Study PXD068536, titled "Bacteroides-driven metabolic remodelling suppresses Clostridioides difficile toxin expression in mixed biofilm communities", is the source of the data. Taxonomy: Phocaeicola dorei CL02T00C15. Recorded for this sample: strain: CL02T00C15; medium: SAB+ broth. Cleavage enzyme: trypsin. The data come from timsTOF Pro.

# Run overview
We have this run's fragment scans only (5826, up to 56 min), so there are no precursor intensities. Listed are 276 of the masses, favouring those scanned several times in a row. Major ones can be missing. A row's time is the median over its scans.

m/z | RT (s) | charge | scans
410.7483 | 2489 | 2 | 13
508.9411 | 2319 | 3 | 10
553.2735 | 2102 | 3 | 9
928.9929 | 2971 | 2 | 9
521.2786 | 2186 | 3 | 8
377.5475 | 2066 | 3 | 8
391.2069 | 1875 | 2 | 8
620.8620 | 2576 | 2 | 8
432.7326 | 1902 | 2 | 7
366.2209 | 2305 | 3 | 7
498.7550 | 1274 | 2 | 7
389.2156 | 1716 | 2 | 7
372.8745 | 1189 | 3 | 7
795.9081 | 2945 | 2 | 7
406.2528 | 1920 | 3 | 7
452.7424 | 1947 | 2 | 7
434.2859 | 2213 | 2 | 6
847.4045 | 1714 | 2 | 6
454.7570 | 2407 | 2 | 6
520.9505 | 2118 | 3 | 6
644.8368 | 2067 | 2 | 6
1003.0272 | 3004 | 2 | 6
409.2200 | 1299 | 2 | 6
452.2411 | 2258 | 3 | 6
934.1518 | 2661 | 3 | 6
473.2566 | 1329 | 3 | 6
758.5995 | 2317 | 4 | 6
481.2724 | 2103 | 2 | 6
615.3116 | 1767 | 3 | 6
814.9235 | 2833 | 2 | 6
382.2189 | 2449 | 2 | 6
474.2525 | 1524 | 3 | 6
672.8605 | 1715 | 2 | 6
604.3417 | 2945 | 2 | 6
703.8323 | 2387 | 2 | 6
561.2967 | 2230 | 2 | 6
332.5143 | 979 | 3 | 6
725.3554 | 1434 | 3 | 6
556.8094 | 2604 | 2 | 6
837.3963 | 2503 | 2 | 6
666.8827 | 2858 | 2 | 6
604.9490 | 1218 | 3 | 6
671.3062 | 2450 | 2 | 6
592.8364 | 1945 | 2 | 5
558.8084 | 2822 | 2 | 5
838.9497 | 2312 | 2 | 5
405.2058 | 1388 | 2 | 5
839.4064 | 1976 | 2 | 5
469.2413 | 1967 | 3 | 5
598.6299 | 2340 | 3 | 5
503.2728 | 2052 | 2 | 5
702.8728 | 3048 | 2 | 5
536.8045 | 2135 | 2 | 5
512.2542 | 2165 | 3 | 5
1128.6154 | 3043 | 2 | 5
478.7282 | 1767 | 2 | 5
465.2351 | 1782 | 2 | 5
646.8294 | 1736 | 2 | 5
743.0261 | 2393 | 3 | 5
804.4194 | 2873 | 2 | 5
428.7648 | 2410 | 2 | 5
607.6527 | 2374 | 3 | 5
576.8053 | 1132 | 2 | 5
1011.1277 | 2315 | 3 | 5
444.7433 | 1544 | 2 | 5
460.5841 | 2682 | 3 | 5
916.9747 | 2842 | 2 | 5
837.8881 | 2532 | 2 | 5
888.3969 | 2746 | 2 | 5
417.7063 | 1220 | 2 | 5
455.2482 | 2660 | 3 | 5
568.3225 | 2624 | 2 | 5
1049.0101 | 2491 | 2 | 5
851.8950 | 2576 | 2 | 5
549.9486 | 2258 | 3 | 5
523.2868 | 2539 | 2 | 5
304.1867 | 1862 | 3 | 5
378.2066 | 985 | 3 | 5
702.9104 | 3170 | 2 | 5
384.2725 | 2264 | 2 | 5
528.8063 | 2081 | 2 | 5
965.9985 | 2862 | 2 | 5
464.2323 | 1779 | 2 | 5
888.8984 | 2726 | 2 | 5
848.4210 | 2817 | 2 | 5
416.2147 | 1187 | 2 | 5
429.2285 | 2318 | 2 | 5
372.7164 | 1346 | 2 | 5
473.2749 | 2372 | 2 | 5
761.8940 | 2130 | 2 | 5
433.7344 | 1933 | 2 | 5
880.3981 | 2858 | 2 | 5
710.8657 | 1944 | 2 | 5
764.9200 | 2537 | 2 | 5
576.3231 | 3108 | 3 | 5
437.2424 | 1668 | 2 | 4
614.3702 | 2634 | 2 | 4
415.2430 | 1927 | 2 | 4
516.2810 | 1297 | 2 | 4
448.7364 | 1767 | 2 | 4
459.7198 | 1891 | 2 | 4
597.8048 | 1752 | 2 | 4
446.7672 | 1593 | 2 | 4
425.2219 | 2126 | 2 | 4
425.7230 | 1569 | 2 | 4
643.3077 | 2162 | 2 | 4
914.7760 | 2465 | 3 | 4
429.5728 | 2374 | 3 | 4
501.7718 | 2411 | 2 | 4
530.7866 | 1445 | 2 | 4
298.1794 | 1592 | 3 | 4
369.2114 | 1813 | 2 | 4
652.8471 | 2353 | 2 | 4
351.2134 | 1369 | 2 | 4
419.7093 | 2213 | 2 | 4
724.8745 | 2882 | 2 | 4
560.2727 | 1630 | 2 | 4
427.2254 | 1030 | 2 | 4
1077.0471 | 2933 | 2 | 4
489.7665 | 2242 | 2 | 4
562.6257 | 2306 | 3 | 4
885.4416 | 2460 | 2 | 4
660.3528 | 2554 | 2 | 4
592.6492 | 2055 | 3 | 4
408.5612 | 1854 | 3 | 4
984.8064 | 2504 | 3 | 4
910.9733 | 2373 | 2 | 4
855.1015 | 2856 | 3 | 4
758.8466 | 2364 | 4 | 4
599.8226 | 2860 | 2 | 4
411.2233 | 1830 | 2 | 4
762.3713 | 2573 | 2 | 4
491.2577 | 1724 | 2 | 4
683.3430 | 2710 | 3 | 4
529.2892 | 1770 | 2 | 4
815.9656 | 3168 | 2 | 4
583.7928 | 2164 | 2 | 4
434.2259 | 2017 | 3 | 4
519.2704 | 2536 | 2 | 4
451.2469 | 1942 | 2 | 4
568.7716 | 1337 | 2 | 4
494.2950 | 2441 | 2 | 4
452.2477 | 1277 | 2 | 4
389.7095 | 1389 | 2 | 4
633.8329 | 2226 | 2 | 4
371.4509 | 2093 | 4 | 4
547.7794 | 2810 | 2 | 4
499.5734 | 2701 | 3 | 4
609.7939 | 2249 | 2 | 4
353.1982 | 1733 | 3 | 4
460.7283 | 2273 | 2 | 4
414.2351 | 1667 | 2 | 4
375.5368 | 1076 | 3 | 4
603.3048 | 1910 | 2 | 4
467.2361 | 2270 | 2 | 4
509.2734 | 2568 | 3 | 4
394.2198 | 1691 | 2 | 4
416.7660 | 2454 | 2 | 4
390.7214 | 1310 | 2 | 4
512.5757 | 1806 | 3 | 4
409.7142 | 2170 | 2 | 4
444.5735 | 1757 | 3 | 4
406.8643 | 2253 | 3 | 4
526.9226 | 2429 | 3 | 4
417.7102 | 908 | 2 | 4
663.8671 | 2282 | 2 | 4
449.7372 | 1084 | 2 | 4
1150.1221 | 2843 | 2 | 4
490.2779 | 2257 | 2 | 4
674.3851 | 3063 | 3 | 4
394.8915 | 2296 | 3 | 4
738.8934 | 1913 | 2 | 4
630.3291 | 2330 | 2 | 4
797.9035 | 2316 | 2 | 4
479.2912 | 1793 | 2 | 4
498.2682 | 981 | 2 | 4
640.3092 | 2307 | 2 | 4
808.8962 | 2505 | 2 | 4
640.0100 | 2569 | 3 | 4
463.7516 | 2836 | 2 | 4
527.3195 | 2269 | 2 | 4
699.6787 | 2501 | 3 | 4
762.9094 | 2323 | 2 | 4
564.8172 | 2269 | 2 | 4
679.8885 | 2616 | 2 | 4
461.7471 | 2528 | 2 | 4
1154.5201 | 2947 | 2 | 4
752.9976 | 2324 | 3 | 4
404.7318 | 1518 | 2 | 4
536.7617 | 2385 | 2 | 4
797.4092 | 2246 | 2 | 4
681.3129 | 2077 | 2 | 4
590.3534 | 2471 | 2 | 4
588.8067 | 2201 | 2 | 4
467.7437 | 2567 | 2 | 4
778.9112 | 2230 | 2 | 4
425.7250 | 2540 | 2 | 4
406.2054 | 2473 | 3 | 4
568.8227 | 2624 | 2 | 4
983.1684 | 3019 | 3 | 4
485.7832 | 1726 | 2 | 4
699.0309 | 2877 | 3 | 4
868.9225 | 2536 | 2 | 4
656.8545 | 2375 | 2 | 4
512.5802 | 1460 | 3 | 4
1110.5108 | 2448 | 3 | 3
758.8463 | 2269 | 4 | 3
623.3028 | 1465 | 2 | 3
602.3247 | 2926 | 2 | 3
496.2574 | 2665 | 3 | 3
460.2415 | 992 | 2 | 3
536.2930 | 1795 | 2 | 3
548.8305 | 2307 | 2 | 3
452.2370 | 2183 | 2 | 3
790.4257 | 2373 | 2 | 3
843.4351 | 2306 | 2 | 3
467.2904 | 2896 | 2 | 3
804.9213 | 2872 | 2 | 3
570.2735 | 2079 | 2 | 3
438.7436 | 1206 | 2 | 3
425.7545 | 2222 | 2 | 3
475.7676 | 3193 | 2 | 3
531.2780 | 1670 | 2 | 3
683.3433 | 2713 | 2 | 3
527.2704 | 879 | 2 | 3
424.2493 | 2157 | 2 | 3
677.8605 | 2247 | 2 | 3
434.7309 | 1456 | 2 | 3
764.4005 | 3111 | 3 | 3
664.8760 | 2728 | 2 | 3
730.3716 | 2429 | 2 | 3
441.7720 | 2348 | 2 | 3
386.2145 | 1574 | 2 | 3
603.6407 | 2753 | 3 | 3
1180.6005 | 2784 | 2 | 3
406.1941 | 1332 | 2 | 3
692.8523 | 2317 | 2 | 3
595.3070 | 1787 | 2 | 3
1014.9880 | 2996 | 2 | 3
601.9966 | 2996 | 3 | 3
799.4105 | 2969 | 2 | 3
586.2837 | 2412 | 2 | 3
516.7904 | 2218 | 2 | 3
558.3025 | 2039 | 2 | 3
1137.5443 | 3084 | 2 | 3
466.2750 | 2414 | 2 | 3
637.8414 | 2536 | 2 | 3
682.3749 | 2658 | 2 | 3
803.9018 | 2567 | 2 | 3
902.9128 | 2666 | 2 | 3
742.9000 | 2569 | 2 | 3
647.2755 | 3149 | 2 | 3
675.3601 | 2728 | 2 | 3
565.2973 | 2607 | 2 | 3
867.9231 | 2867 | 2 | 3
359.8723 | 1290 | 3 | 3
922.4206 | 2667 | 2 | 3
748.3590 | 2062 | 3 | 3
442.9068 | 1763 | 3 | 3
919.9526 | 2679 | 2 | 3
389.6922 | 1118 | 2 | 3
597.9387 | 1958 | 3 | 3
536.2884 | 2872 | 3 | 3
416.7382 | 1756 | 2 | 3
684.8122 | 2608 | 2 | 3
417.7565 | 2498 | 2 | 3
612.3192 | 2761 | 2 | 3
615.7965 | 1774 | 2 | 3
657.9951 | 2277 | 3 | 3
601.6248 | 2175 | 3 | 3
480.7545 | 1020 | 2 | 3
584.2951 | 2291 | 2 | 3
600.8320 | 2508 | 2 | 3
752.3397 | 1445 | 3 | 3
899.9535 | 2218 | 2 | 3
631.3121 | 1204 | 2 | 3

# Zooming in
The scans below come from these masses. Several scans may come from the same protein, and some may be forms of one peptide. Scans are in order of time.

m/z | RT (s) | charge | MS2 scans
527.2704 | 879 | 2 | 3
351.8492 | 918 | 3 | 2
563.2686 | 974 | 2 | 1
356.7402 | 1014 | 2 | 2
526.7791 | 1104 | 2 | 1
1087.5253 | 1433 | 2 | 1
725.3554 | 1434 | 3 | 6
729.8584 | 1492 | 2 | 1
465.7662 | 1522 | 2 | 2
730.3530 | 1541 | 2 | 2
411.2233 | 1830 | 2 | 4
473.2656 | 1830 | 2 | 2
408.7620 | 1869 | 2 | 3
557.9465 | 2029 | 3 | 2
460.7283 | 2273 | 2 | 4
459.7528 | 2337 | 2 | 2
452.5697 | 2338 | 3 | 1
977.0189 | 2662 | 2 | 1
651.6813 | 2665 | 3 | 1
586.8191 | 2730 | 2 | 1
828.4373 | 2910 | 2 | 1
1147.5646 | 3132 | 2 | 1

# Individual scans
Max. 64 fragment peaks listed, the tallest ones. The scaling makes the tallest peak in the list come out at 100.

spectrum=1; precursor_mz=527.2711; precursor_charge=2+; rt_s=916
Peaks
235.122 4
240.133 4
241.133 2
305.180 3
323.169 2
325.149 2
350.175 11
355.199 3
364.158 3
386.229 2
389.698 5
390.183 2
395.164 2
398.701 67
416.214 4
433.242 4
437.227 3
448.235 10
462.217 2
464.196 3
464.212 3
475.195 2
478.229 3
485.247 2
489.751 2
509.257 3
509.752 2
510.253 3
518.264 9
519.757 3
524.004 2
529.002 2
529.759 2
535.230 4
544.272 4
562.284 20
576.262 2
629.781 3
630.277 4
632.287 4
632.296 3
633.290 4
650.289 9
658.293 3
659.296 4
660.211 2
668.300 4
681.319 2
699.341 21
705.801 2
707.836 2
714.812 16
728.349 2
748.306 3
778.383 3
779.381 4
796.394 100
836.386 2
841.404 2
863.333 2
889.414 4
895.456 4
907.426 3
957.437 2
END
Ranked matches: {"GTVPHEQSAK": "99%"}
Protein: Small ribosomal subunit protein uS5 (rpsE, A0A413GVP8)
Assigned peaks:
- b3-H2O, 240.13
- y3, 305.18
- y6²⁺, 350.18
- b4, 355.20
- int(PHE), 364.16
- y7-H2O²⁺, 389.70
- y7-NH3²⁺, 390.18
- int(HEQ), 395.16
- y7²⁺, 398.70
- y4-NH3, 416.21
- y4, 433.24
- y8²⁺, 448.24
- y9-H2O²⁺, 489.75
- p-H2O²⁺, 518.26
- y5-H2O, 544.27
- y5, 562.28
- int(PHEQSA), 650.29
- y6, 699.34
- y7-H2O, 778.38
- y7, 796.39
- b8, 836.39
- b9-H2O, 889.41
- y8, 895.46
- b9, 907.43

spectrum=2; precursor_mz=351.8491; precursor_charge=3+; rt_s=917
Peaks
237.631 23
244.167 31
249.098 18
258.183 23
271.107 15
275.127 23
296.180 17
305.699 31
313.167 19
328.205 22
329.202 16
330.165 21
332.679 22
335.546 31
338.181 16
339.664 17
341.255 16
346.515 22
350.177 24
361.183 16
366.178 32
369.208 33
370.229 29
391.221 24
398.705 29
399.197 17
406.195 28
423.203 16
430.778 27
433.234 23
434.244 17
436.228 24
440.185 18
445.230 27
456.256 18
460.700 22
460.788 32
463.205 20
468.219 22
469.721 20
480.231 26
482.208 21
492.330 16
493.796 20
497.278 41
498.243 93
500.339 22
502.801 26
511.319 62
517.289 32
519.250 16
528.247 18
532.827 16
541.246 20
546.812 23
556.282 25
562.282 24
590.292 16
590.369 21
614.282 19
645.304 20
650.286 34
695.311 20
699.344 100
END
Same neutral mass as scan 1, at another charge and at about the same time. The peaks in common include that scan's y4, y5, y6, y6²⁺ and y7²⁺.
Ranked matches: {"GTVPHEQSAK": "90%"}
Protein: Small ribosomal subunit protein uS5 (rpsE, A0A413GVP8)
Assigned peaks:
- b5-H2O²⁺, 237.63
- y6²⁺, 350.18
- b7-H2O²⁺, 366.18
- y7²⁺, 398.71
- y4, 433.23
- y5, 562.28
- y6, 699.34

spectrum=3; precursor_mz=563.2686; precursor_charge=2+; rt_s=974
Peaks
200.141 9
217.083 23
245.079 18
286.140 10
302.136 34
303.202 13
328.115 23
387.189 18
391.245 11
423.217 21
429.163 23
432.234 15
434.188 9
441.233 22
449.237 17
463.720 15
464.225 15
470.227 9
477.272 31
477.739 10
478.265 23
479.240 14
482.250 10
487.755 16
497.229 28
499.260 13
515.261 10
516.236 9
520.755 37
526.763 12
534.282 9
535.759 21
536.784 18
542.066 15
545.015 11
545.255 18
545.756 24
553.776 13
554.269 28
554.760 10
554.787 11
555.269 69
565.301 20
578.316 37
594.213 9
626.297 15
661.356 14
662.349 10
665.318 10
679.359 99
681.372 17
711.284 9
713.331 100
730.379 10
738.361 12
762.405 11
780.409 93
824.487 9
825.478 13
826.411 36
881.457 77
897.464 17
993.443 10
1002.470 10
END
Ranked matches: {"DETTTTSSGVK": "99%"}
Protein: DUF4270 domain-containing protein (RVH45_03675, A0AAE4LRG6)
Assigned peaks:
- a2, 217.08
- b2, 245.08
- y3, 303.20
- b3-H2O, 328.12
- b4-H2O, 429.16
- y9-H2O²⁺, 432.23
- y9²⁺, 441.23
- y5, 477.27
- p-H2O²⁺, 554.27
- p-NH3²⁺, 554.76
- y6, 578.32
- y7-H2O, 661.36
- y7, 679.36
- y8-H2O, 762.41
- y8, 780.41
- y9, 881.46

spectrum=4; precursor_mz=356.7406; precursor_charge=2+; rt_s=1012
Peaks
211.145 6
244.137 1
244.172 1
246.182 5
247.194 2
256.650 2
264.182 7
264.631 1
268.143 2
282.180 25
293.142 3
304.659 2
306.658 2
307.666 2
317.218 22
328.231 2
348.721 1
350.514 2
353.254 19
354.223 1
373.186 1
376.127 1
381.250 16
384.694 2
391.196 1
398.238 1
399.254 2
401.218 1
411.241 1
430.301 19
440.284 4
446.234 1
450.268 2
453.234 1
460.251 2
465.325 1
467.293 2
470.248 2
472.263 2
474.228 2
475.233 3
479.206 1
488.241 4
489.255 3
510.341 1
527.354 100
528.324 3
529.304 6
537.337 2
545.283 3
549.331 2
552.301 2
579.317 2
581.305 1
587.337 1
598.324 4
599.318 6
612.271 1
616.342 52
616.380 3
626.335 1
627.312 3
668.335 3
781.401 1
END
Ranked matches: {"GKPIAVK": "98%"}
Protein: DUF4270 domain-containing protein (RVH45_03675, A0AAE4LRG6)
Assigned peaks:
- int(PI), 211.15
- y2, 246.18
- y5²⁺, 264.18
- int(PIA), 282.18
- y3, 317.22
- y6²⁺, 328.23
- int(PIAV), 381.25
- y4, 430.30
- b5-NH3, 450.27
- b5, 467.29
- y5, 527.35
- b6-NH3, 549.33

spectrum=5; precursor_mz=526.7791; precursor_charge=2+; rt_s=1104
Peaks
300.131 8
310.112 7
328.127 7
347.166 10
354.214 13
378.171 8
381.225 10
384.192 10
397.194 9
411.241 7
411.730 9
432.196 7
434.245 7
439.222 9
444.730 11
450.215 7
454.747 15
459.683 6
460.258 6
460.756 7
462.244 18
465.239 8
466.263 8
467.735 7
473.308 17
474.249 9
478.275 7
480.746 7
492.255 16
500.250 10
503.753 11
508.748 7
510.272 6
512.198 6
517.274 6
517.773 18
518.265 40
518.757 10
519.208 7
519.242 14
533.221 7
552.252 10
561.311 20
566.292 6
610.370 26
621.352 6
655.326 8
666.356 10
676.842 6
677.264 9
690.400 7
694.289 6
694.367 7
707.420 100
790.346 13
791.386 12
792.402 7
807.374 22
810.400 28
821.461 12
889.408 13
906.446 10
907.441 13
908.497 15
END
Ranked matches: {"GSSNPHNLVK": "99%"}
Protein: Small ribosomal subunit protein uS5 (rpsE, A0A413GVP8)
Assigned peaks:
- b4-H2O, 328.13
- y6²⁺, 354.21
- y7²⁺, 411.24
- y8²⁺, 454.75
- int(PHNL), 462.24
- y4, 473.31
- p-H2O²⁺, 517.77
- p-NH3²⁺, 518.27
- int(PHNLV), 561.31
- y5, 610.37
- b7-NH3, 677.26
- y6-NH3, 690.40
- b7, 694.29
- y6, 707.42
- b8-NH3, 790.35
- b8, 807.37
- y7, 821.46
- b9-NH3, 889.41
- b9, 906.45
- y8, 908.50

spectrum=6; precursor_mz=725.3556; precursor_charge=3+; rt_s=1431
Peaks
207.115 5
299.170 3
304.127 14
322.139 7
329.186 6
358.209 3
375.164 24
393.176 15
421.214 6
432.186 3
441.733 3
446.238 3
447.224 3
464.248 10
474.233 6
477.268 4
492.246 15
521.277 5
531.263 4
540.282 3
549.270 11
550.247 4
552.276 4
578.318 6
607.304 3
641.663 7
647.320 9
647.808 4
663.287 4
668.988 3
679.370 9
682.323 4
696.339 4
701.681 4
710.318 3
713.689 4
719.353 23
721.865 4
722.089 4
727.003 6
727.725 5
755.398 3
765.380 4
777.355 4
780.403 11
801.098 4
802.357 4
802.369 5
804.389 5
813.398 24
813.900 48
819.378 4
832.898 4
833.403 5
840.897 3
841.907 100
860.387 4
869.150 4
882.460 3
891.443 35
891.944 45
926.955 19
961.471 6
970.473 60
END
Relative to scan 3, the neutral mass is about 1048.52 Da heavier. Recurring here: scan 3's y5, y6, y7 and y8.
Ranked matches: {"AYSAVGPSTSKDETTTTSSGVK": "90%"}
Protein: DUF4270 domain-containing protein (RVH45_03675, A0AAE4LRG6)
Assigned peaks:
- a2, 207.12
- b3-H2O, 304.13
- b3, 322.14
- b4-H2O, 375.16
- b4, 393.18
- a5, 464.25
- b5-H2O, 474.23
- y5, 477.27
- b5, 492.25
- b6-H2O, 531.26
- b6, 549.27
- y6, 578.32
- y20³⁺, 647.32
- y7, 679.37
- p-H2O³⁺, 719.35
- y8, 780.40
- y16-H2O²⁺, 804.39
- y16²⁺, 813.40
- y17-H2O²⁺, 832.90
- y17-NH3²⁺, 833.40
- b17-NH3²⁺, 840.90
- y17²⁺, 841.91
- y18²⁺, 891.44
- y18²⁺ M+1, 891.94
- y19²⁺, 926.96
- y20-H2O²⁺, 961.47
- y20²⁺, 970.47

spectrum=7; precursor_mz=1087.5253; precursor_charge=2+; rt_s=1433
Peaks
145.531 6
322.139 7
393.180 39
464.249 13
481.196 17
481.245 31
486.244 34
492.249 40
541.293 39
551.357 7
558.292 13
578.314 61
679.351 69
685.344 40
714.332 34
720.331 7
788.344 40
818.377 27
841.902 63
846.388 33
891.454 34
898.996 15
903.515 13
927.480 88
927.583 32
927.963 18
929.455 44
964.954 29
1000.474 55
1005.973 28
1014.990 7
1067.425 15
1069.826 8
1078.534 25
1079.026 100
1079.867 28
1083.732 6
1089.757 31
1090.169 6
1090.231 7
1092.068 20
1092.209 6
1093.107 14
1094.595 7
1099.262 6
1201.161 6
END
The same neutral mass as scan 6, in a different charge state and at about the same time. Shared peaks include that scan's b3, b4, b5, y6, y17²⁺ and y18²⁺.
Ranked matches: {"AYSAVGPSTSKDETTTTSSGVK": "90%"}
Protein: DUF4270 domain-containing protein (RVH45_03675, A0AAE4LRG6)
Assigned peaks:
- b3, 322.14
- b4, 393.18
- a5, 464.25
- b5, 492.25
- y6, 578.31
- y7, 679.35
- y17²⁺, 841.90
- y18²⁺, 891.45
- b20²⁺, 964.95
- b21-NH3²⁺, 1005.97
- p-H2O²⁺, 1078.53
- p-NH3²⁺, 1079.03

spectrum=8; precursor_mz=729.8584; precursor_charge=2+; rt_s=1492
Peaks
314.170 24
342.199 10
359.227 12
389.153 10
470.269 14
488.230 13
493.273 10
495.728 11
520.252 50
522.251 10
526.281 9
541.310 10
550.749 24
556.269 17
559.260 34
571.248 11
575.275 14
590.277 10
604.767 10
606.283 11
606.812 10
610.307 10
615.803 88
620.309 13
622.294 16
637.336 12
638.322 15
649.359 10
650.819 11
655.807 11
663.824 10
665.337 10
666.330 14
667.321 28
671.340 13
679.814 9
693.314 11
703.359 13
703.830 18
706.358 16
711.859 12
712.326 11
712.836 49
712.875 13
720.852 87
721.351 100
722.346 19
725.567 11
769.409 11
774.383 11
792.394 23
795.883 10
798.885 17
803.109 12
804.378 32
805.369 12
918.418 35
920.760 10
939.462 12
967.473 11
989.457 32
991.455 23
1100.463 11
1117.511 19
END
Ranked matches: {"EVIQANHFSNGSR": "99%"}
Protein: DUF4270 domain-containing protein (RVH45_03675, A0AAE4LRG6)
Assigned peaks:
- b3, 342.20
- b4, 470.27
- y5, 520.25
- y10-NH3²⁺, 550.75
- y10²⁺, 559.26
- b11-H2O²⁺, 590.28
- y11²⁺, 615.80
- b6-H2O, 637.34
- b6-NH3, 638.32
- y12²⁺, 665.34
- y6, 667.32
- p-H2O²⁺, 720.85
- p-NH3²⁺, 721.35
- b7-H2O, 774.38
- b7, 792.39
- y7, 804.38
- y8, 918.42
- b8, 939.46
- y9, 989.46
- y10, 1117.51

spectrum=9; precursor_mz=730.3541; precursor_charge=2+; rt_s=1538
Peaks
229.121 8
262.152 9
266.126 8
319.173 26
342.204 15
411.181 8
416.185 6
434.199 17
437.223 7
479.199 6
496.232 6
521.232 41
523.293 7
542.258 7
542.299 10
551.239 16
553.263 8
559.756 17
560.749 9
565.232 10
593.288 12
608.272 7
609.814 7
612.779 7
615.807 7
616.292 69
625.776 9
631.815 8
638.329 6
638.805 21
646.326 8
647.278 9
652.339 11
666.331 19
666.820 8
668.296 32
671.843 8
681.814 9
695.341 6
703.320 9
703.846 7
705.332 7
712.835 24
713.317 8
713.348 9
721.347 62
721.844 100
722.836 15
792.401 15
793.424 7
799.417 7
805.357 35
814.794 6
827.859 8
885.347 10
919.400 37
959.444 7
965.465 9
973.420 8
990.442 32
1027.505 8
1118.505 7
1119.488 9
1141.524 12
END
Compared with scan 8, this peptide measures about 0.99 Da heavier. The peaks in common include that scan's b3 and b7. Moved by the same mass: scan 8's y5 to 521.23, y6 to 668.30, y7 to 805.36, y8 to 919.40, y9 to 990.44.
Ranked matches: {"EVIQANHFSN(deam)GSR": "99%"}
Protein: DUF4270 domain-containing protein (RVH45_03675, A0AAE4LRG6)
Assigned peaks:
- b2, 229.12
- y2, 262.15
- y3, 319.17
- b3, 342.20
- y4-H2O, 416.19
- y4, 434.20
- y5, 521.23
- b5-H2O, 523.29
- y10-NH3²⁺, 551.24
- y10²⁺, 559.76
- y11²⁺, 616.29
- y6, 668.30
- p-H2O²⁺, 721.35
- p-NH3²⁺, 721.84
- b7, 792.40
- y7, 805.36
- y8, 919.40
- y9-NH3, 973.42
- y9, 990.44
- y10, 1118.51
- b10, 1141.52

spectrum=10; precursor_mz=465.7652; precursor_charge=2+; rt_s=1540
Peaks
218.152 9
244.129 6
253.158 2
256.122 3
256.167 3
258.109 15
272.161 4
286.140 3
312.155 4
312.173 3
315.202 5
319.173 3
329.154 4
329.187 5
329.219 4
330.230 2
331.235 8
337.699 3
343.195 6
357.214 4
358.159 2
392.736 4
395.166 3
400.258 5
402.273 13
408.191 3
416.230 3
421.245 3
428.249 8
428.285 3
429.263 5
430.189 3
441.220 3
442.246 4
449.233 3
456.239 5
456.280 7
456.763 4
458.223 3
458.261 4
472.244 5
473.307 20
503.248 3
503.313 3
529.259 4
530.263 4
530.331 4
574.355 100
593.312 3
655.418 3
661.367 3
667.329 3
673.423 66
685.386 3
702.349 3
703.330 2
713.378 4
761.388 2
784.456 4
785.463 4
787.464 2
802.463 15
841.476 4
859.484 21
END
Ranked matches: {"AGEVTAAIAK": "99%"}
Protein: Small ribosomal subunit protein uS5 (rpsE, A0A413GVP8)
Assigned peaks:
- y2, 218.15
- int(TAA), 244.13
- int(AAI), 256.17
- b3, 258.11
- int(VTA), 272.16
- int(GEV), 286.14
- y3, 331.24
- int(VTAA), 343.20
- int(TAAI), 357.21
- y8-H2O²⁺, 392.74
- y4, 402.27
- y9-H2O²⁺, 421.25
- y5-NH3, 456.28
- p-H2O²⁺, 456.76
- b5, 458.22
- y5, 473.31
- b6, 529.26
- y6, 574.36
- y7-H2O, 655.42
- y7, 673.42
- a8, 685.39
- b8, 713.38
- y8-H2O, 784.46
- y8, 802.46
- y9-H2O, 841.48
- y9, 859.48

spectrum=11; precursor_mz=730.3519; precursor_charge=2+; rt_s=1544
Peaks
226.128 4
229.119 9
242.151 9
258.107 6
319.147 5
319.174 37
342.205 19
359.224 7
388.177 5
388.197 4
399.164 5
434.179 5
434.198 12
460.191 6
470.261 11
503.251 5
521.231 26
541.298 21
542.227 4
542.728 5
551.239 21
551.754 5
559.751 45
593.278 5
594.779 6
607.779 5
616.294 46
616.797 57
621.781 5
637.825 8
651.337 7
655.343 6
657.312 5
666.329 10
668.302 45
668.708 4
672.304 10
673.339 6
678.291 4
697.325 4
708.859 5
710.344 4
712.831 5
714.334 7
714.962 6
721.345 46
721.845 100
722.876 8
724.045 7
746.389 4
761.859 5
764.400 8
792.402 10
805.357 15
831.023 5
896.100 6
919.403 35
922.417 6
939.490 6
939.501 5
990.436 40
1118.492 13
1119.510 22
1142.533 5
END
Same precursor as scan 9 and at about the same time. The peaks in common include that scan's y5, y6, y7, y8, y9, y10, y10²⁺ and y11²⁺.
Ranked matches: {"EVIQANHFSN(deam)GSR": "99%"}
Protein: DUF4270 domain-containing protein (RVH45_03675, A0AAE4LRG6)
Assigned peaks:
- b2, 229.12
- int(IQ), 242.15
- y3, 319.17
- b3, 342.21
- b7-NH3²⁺, 388.20
- y4, 434.20
- b4, 470.26
- y5, 521.23
- b5, 541.30
- y10-NH3²⁺, 551.24
- y10²⁺, 559.75
- y11-NH3²⁺, 607.78
- y11²⁺, 616.29
- y11²⁺ M+1, 616.80
- b6, 655.34
- y12-NH3²⁺, 657.31
- y6, 668.30
- p-H2O²⁺, 721.35
- p-NH3²⁺, 721.85
- a7, 764.40
- b7, 792.40
- y7, 805.36
- y8, 919.40
- y9, 990.44
- y10, 1118.49

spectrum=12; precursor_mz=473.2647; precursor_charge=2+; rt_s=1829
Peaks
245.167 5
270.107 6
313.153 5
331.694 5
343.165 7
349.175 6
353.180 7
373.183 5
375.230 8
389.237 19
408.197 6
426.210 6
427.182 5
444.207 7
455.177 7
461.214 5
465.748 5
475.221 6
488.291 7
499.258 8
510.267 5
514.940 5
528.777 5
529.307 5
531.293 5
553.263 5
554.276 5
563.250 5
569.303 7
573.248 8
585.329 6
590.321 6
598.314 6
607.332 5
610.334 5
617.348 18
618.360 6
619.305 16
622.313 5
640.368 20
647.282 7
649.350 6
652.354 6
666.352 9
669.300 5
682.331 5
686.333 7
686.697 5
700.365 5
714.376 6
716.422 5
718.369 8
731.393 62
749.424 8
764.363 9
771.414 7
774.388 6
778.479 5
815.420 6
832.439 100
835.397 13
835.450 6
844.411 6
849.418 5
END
Ranked matches: {"ITNDIELK": "99%"}
Protein: Small ribosomal subunit protein uS5 (rpsE, A0A413GVP8)
Assigned peaks:
- y3, 389.24
- b4-NH3, 427.18
- b4, 444.21
- y5, 617.35
- b6-NH3, 669.30
- b6, 686.33
- y6, 731.39
- y7, 832.44

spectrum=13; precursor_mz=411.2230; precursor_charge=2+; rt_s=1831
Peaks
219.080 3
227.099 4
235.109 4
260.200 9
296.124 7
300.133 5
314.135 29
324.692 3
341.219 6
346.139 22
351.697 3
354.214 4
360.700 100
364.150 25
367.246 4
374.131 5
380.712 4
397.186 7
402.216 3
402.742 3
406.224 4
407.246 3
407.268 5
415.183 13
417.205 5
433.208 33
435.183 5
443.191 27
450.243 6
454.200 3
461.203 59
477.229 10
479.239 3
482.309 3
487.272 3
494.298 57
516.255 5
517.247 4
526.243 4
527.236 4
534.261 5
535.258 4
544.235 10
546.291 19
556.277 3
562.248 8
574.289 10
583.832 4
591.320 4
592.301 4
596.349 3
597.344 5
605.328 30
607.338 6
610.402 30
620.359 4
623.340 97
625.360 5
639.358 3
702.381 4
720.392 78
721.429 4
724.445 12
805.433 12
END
Ranked matches: {"TPESFIK": "99%"}
Protein: DUF4270 domain-containing protein (RVH45_03675, A0AAE4LRG6)
Assigned peaks:
- int(SF), 235.11
- y2, 260.20
- int(PES-H2O), 296.12
- int(PES), 314.14
- int(ESF-H2O), 346.14
- y6-H2O²⁺, 351.70
- y6²⁺, 360.70
- int(ESF), 364.15
- p-H2O²⁺, 402.22
- y3, 407.27
- b4, 415.18
- int(PESF), 461.20
- y4, 494.30
- b5-H2O, 544.24
- b5, 562.25
- int(PESFI), 574.29
- y5-H2O, 605.33
- y5, 623.34
- y6-H2O, 702.38
- y6, 720.39

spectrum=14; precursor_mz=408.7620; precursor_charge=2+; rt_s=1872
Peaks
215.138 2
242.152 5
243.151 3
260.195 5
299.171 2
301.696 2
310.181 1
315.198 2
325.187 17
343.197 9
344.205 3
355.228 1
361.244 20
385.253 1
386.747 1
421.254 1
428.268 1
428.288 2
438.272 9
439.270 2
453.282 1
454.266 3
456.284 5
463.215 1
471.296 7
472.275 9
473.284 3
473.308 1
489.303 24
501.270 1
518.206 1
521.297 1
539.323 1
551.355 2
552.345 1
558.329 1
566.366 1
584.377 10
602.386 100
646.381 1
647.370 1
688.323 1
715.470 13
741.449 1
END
Ranked matches: {"TIIQTIK": "99%"}
Protein: DUF4270 domain-containing protein (RVH45_03675, A0AAE4LRG6)
Assigned peaks:
- b2, 215.14
- y2, 260.20
- y5²⁺, 301.70
- int(IQT-H2O), 325.19
- int(IQT), 343.20
- y3, 361.24
- a4, 428.29
- b4-H2O, 438.27
- b4, 456.28
- y4-H2O, 471.30
- y4-NH3, 472.28
- y4, 489.30
- b5-H2O, 539.32
- y5-H2O, 584.38
- y5, 602.39
- y6, 715.47

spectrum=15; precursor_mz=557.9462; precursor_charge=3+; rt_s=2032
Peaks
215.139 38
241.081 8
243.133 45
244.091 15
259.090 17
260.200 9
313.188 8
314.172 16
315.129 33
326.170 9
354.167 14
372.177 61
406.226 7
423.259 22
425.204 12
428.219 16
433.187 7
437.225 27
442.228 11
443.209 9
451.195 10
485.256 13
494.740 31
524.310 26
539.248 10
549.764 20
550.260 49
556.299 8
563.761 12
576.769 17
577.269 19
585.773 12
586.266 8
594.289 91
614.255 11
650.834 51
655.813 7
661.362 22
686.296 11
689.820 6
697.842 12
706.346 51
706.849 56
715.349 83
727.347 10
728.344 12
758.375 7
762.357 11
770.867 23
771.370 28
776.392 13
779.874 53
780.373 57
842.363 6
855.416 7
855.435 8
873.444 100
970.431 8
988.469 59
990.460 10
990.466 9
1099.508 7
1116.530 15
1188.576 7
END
Ranked matches: {"LEELAQDPDHTYLK": "99%"}
Protein: DUF4270 domain-containing protein (RVH45_03675, A0AAE4LRG6)
Assigned peaks:
- a2, 215.14
- int(EE-H2O), 241.08
- b2, 243.13
- int(QD), 244.09
- int(EE), 259.09
- y2, 260.20
- int(LAQ), 313.19
- int(ELA), 314.17
- int(AQD), 315.13
- b3-H2O, 354.17
- b3, 372.18
- y3-NH3, 406.23
- y3, 423.26
- y7-H2O²⁺, 428.22
- y7²⁺, 437.23
- int(ELAQ), 442.23
- int(EELA), 443.21
- int(PDHT), 451.20
- b4, 485.26
- y8²⁺, 494.74
- y4, 524.31
- y9-H2O²⁺, 549.76
- y9-NH3²⁺, 550.26
- b5, 556.30
- y10-NH3²⁺, 585.77
- y10²⁺, 594.29
- int(PDHTY), 614.26
- y11²⁺, 650.83
- y5, 661.36
- y12-H2O²⁺, 706.35
- y12-NH3²⁺, 706.85
- y12²⁺, 715.35
- y6-H2O, 758.38
- y13-H2O²⁺, 770.87
- y13-NH3²⁺, 771.37
- y6, 776.39
- y13²⁺, 779.87
- y13²⁺ M+1, 780.37
- y7-H2O, 855.44
- y7, 873.44
- y8, 988.47
- y9-NH3, 1099.51
- y9, 1116.53

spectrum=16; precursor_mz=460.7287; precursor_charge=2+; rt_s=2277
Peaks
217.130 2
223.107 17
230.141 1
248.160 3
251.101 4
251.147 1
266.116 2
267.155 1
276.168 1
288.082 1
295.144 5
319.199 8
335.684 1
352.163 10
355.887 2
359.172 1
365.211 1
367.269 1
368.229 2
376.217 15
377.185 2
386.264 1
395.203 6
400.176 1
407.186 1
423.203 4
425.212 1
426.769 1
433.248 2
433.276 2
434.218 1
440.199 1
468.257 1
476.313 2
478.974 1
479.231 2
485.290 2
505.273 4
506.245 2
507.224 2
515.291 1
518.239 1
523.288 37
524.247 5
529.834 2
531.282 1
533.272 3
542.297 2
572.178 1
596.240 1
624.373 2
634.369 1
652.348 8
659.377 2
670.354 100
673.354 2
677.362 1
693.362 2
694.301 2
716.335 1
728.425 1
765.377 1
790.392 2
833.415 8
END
Ranked matches: {"SYFFGATK": "99%"}
Protein: DUF4270 domain-containing protein (RVH45_03675, A0AAE4LRG6)
Assigned peaks:
- a2, 223.11
- y2, 248.16
- b2, 251.10
- int(FF), 295.14
- y3, 319.20
- y6²⁺, 335.68
- int(FFG), 352.16
- y4, 376.22
- int(FFGA), 423.20
- y5-H2O, 505.27
- y5, 523.29
- y6-H2O, 652.35
- y6, 670.35
- y7, 833.42

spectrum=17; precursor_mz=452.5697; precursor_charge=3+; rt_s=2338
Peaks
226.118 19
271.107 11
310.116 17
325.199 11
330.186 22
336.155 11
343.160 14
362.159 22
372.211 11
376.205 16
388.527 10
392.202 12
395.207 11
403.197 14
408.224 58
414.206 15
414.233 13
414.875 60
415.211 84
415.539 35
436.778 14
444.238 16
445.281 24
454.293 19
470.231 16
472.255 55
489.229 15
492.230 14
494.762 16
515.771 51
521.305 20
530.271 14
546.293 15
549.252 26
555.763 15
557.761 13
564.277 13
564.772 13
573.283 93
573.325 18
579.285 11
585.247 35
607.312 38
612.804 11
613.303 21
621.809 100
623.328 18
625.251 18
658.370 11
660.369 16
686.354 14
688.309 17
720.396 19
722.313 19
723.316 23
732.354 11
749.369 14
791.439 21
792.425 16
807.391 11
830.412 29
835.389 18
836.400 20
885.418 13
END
Ranked matches: {"LPN(deam)SLGDHIFNK": "99%"}
Protein: DUF4270 domain-containing protein (RVH45_03675, A0AAE4LRG6)
Assigned peaks:
- int(GDH), 310.12
- y3, 408.22
- y11³⁺, 414.88
- y11³⁺ M+1, 415.21
- y8²⁺, 472.26
- y9²⁺, 515.77
- y4, 521.31
- y10-H2O²⁺, 564.28
- y10-NH3²⁺, 564.77
- y10²⁺, 573.28
- int(PN(deam)SLGD), 585.25
- y11-H2O²⁺, 612.80
- y11-NH3²⁺, 613.30
- y11²⁺, 621.81
- y5, 658.37
- y7, 830.41
- b8, 835.39

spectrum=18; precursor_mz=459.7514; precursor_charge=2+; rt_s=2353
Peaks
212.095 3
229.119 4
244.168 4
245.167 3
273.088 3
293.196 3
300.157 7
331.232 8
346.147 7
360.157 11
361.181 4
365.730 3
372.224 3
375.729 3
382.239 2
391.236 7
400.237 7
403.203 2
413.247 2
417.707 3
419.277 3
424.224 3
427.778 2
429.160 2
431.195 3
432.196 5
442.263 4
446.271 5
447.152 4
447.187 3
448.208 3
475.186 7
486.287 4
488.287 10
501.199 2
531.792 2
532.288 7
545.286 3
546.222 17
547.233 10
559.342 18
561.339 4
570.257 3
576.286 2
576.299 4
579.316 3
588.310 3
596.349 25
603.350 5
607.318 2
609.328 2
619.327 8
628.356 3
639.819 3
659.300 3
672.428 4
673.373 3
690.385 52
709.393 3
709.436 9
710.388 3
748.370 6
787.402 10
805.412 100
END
Ranked matches: {"IDMVEALK": "99%"}
Protein: Methylcobamide--CoM methyltransferase (DWW04_14605, A0A412Z2Z4)
Assigned peaks:
- b2, 229.12
- y3, 331.23
- b3, 360.16
- y7²⁺, 403.20
- int(MVEA), 431.20
- y4-H2O, 442.26
- int(DMVE), 475.19
- y5, 559.34
- b5-H2O, 570.26
- b6, 659.30
- y6, 690.39
- y7-H2O, 787.40
- y7, 805.41

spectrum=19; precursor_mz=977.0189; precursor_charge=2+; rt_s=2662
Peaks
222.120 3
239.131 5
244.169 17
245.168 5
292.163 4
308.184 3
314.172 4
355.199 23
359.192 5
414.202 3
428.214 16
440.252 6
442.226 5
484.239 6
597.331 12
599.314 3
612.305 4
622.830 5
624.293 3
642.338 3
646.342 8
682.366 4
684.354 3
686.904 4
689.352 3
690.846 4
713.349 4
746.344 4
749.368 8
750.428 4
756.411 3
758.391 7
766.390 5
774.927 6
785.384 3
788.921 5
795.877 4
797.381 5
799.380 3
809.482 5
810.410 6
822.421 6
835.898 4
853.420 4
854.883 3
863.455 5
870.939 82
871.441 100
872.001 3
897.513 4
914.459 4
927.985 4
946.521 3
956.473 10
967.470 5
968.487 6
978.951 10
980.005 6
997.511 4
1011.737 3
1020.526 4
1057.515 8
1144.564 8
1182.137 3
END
Ranked matches: {"VIPEKELSTFYTSVDPK": "99%"}
Protein: DUF4270 domain-containing protein (RVH45_03675, A0AAE4LRG6)
Assigned peaks:
- y2, 244.17
- int(PEK), 355.20
- y3, 359.19
- y4-H2O, 440.25
- int(PEKE), 484.24
- y6, 646.34
- int(PEKELS), 684.35
- y13-NH3²⁺, 749.37
- b14-H2O²⁺, 788.92
- b7, 809.48
- y14²⁺, 822.42
- y15²⁺, 870.94
- y15²⁺ M+1, 871.44
- y8, 956.47
- p-NH3²⁺, 968.49
- y9, 1057.52
- y10, 1144.56

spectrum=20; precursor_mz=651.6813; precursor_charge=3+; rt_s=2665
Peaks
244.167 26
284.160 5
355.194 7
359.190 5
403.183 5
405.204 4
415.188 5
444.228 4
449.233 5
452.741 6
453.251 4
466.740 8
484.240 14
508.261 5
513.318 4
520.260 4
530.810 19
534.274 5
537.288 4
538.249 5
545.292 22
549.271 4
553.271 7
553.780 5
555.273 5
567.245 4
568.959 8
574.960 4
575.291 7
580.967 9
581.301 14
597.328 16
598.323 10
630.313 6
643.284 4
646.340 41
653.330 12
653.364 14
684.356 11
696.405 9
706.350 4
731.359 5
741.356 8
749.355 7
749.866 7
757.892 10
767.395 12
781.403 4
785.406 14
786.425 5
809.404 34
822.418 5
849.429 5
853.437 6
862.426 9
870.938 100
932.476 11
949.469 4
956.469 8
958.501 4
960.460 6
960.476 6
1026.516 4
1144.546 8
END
Same neutral mass as scan 19, in a different charge state and at about the same time. The peaks in common include that scan's y2, y3, y6, y8, y10, y14²⁺ and y15²⁺.
Ranked matches: {"VIPEKELSTFYTSVDPK": "99%"}
Protein: DUF4270 domain-containing protein (RVH45_03675, A0AAE4LRG6)
Assigned peaks:
- y2, 244.17
- y3, 359.19
- int(TSVD), 403.18
- y7²⁺, 405.20
- int(PEKE), 484.24
- y9-H2O²⁺, 520.26
- y5, 545.29
- int(PEKEL), 597.33
- y6, 646.34
- int(PEKELS), 684.36
- b6, 696.41
- y13²⁺, 757.89
- y7, 809.40
- y14²⁺, 822.42
- y15-NH3²⁺, 862.43
- y15²⁺, 870.94
- y8, 956.47
- y10, 1144.55

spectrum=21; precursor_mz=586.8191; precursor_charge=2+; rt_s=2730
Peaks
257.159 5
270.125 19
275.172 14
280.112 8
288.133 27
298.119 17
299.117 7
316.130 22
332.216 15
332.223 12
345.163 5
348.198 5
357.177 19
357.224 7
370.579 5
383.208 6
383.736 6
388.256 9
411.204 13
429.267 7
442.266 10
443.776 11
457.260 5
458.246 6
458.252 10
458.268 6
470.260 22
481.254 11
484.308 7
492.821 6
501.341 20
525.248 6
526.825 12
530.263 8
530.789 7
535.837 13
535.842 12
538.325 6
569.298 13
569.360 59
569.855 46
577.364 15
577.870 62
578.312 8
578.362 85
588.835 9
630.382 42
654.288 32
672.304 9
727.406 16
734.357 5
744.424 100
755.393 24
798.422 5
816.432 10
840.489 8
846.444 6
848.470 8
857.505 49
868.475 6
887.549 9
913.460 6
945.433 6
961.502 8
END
Ranked matches: {"EWINEIIQK": "99%"}
Protein: Methylcobamide--CoM methyltransferase (DWW04_14605, A0A412Z2Z4)
Assigned peaks:
- y2-H2O, 257.16
- y2, 275.17
- a2, 288.13
- b2-H2O, 298.12
- b2, 316.13
- int(INE), 357.18
- y3, 388.26
- b3-H2O, 411.20
- int(INEI), 470.26
- y4-NH3, 484.31
- y4, 501.34
- b4-H2O, 525.25
- p-NH3²⁺, 578.31
- y5, 630.38
- b5-H2O, 654.29
- b5, 672.30
- y6-NH3, 727.41
- y6, 744.42
- y7-NH3, 840.49
- y7, 857.51

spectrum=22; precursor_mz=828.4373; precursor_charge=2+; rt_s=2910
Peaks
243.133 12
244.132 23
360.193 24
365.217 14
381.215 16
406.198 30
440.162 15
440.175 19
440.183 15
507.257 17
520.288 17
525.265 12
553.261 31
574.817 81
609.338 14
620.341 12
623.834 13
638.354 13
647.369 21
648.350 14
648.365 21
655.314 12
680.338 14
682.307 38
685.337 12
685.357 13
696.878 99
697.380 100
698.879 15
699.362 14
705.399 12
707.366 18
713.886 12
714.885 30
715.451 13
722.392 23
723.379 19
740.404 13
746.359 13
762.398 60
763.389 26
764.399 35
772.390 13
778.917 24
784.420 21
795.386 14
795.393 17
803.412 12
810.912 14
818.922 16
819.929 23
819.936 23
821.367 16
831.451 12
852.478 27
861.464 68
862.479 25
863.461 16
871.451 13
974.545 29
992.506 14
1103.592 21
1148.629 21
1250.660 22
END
Ranked matches: {"LEYFEIVDGTTLQK": "90%"}
Protein: Pantothenate synthetase (panC, A0AAE4LQM5)
Assigned peaks:
- b2, 243.13
- b3, 406.20
- int(EYF), 440.18
- b4, 553.26
- y6, 647.37
- b5, 682.31
- y12²⁺, 707.37
- y7, 762.40
- b6, 795.39
- y8, 861.46
- y9, 974.55
- y10, 1103.59
- y11, 1250.66

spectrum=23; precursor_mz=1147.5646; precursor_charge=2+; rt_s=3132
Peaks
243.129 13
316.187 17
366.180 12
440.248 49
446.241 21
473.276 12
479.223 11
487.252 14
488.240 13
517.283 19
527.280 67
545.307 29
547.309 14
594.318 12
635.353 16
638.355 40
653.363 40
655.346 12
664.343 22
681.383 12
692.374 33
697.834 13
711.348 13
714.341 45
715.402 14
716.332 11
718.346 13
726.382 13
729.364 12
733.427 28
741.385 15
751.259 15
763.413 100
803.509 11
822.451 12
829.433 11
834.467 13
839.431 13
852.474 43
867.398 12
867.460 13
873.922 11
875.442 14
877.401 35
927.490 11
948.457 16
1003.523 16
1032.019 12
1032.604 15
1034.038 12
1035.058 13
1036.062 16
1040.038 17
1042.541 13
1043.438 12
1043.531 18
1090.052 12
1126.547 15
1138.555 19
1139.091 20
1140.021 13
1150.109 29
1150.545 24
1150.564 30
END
Ranked matches: {"VGAAFVFAPSVEEIYPEPDTR": "90%"}
Protein: Pantothenate synthetase (panC, A0AAE4LQM5)
Assigned peaks:
- b5, 446.24
- y4, 488.24
- b6, 545.31
- b7, 692.37
- y6, 714.34
- b8, 763.41
- y7, 877.40
- p-H2O²⁺, 1138.56

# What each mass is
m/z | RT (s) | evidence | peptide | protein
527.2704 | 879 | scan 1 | GTVPHEQSAK | rpsE
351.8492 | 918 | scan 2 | GTVPHEQSAK | rpsE
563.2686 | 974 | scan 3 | DETTTTSSGVK | DUF4270 domain-containing protein (A0AAE4LRG6)
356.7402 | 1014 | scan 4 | GKPIAVK | DUF4270 domain-containing protein (A0AAE4LRG6)
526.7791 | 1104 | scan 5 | GSSNPHNLVK | rpsE
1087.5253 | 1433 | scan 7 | AYSAVGPSTSKDETTTTSSGVK | DUF4270 domain-containing protein (A0AAE4LRG6)
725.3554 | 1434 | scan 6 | AYSAVGPSTSKDETTTTSSGVK | DUF4270 domain-containing protein (A0AAE4LRG6)
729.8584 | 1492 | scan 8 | EVIQANHFSNGSR | DUF4270 domain-containing protein (A0AAE4LRG6)
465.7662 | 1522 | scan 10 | AGEVTAAIAK | rpsE
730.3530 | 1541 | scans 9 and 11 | EVIQANHFSN(deam)GSR | DUF4270 domain-containing protein (A0AAE4LRG6)
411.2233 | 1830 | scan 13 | TPESFIK | DUF4270 domain-containing protein (A0AAE4LRG6)
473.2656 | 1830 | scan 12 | ITNDIELK | rpsE
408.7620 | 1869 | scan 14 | TIIQTIK | DUF4270 domain-containing protein (A0AAE4LRG6)
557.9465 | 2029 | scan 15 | LEELAQDPDHTYLK | DUF4270 domain-containing protein (A0AAE4LRG6)
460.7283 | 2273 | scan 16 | SYFFGATK | DUF4270 domain-containing protein (A0AAE4LRG6)
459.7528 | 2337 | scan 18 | IDMVEALK | Methylcobamide--CoM methyltransferase (A0A412Z2Z4)
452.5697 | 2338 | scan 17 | LPN(deam)SLGDHIFNK | DUF4270 domain-containing protein (A0AAE4LRG6)
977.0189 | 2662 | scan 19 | VIPEKELSTFYTSVDPK | DUF4270 domain-containing protein (A0AAE4LRG6)
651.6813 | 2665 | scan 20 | VIPEKELSTFYTSVDPK | DUF4270 domain-containing protein (A0AAE4LRG6)
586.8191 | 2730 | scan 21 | EWINEIIQK | Methylcobamide--CoM methyltransferase (A0A412Z2Z4)
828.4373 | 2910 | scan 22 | LEYFEIVDGTTLQK | panC
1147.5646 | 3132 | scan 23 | VGAAFVFAPSVEEIYPEPDTR | panC

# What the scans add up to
- Scans 1, 2, 5, 10 and 12: 4 peptides of Small ribosomal subunit protein uS5 (rpsE, A0A413GVP8). These scans cover residues 10-17, 58-67, 84-93 and 134-143 of its 172 residues.
- Scans 3, 4, 6, 7, 8, 9, 11, 13, 14, 15, 16, 17, 19 and 20: 10 peptides of DUF4270 domain-containing protein (RVH45_03675, A0AAE4LRG6). These scans cover residues 128-144, 151-179, 182-200, 210-216 and 263-297 of its 476 residues.
- Scans 18 and 21: 2 peptides of Methylcobamide--CoM methyltransferase (DWW04_14605, A0A412Z2Z4). These scans cover residues 8-16 and 256-263 of its 336 residues.
- Scans 22 and 23: 2 peptides of Pantothenate synthetase (panC, A0AAE4LQM5). These scans cover residues 85-105 and 238-251 of its 282 residues.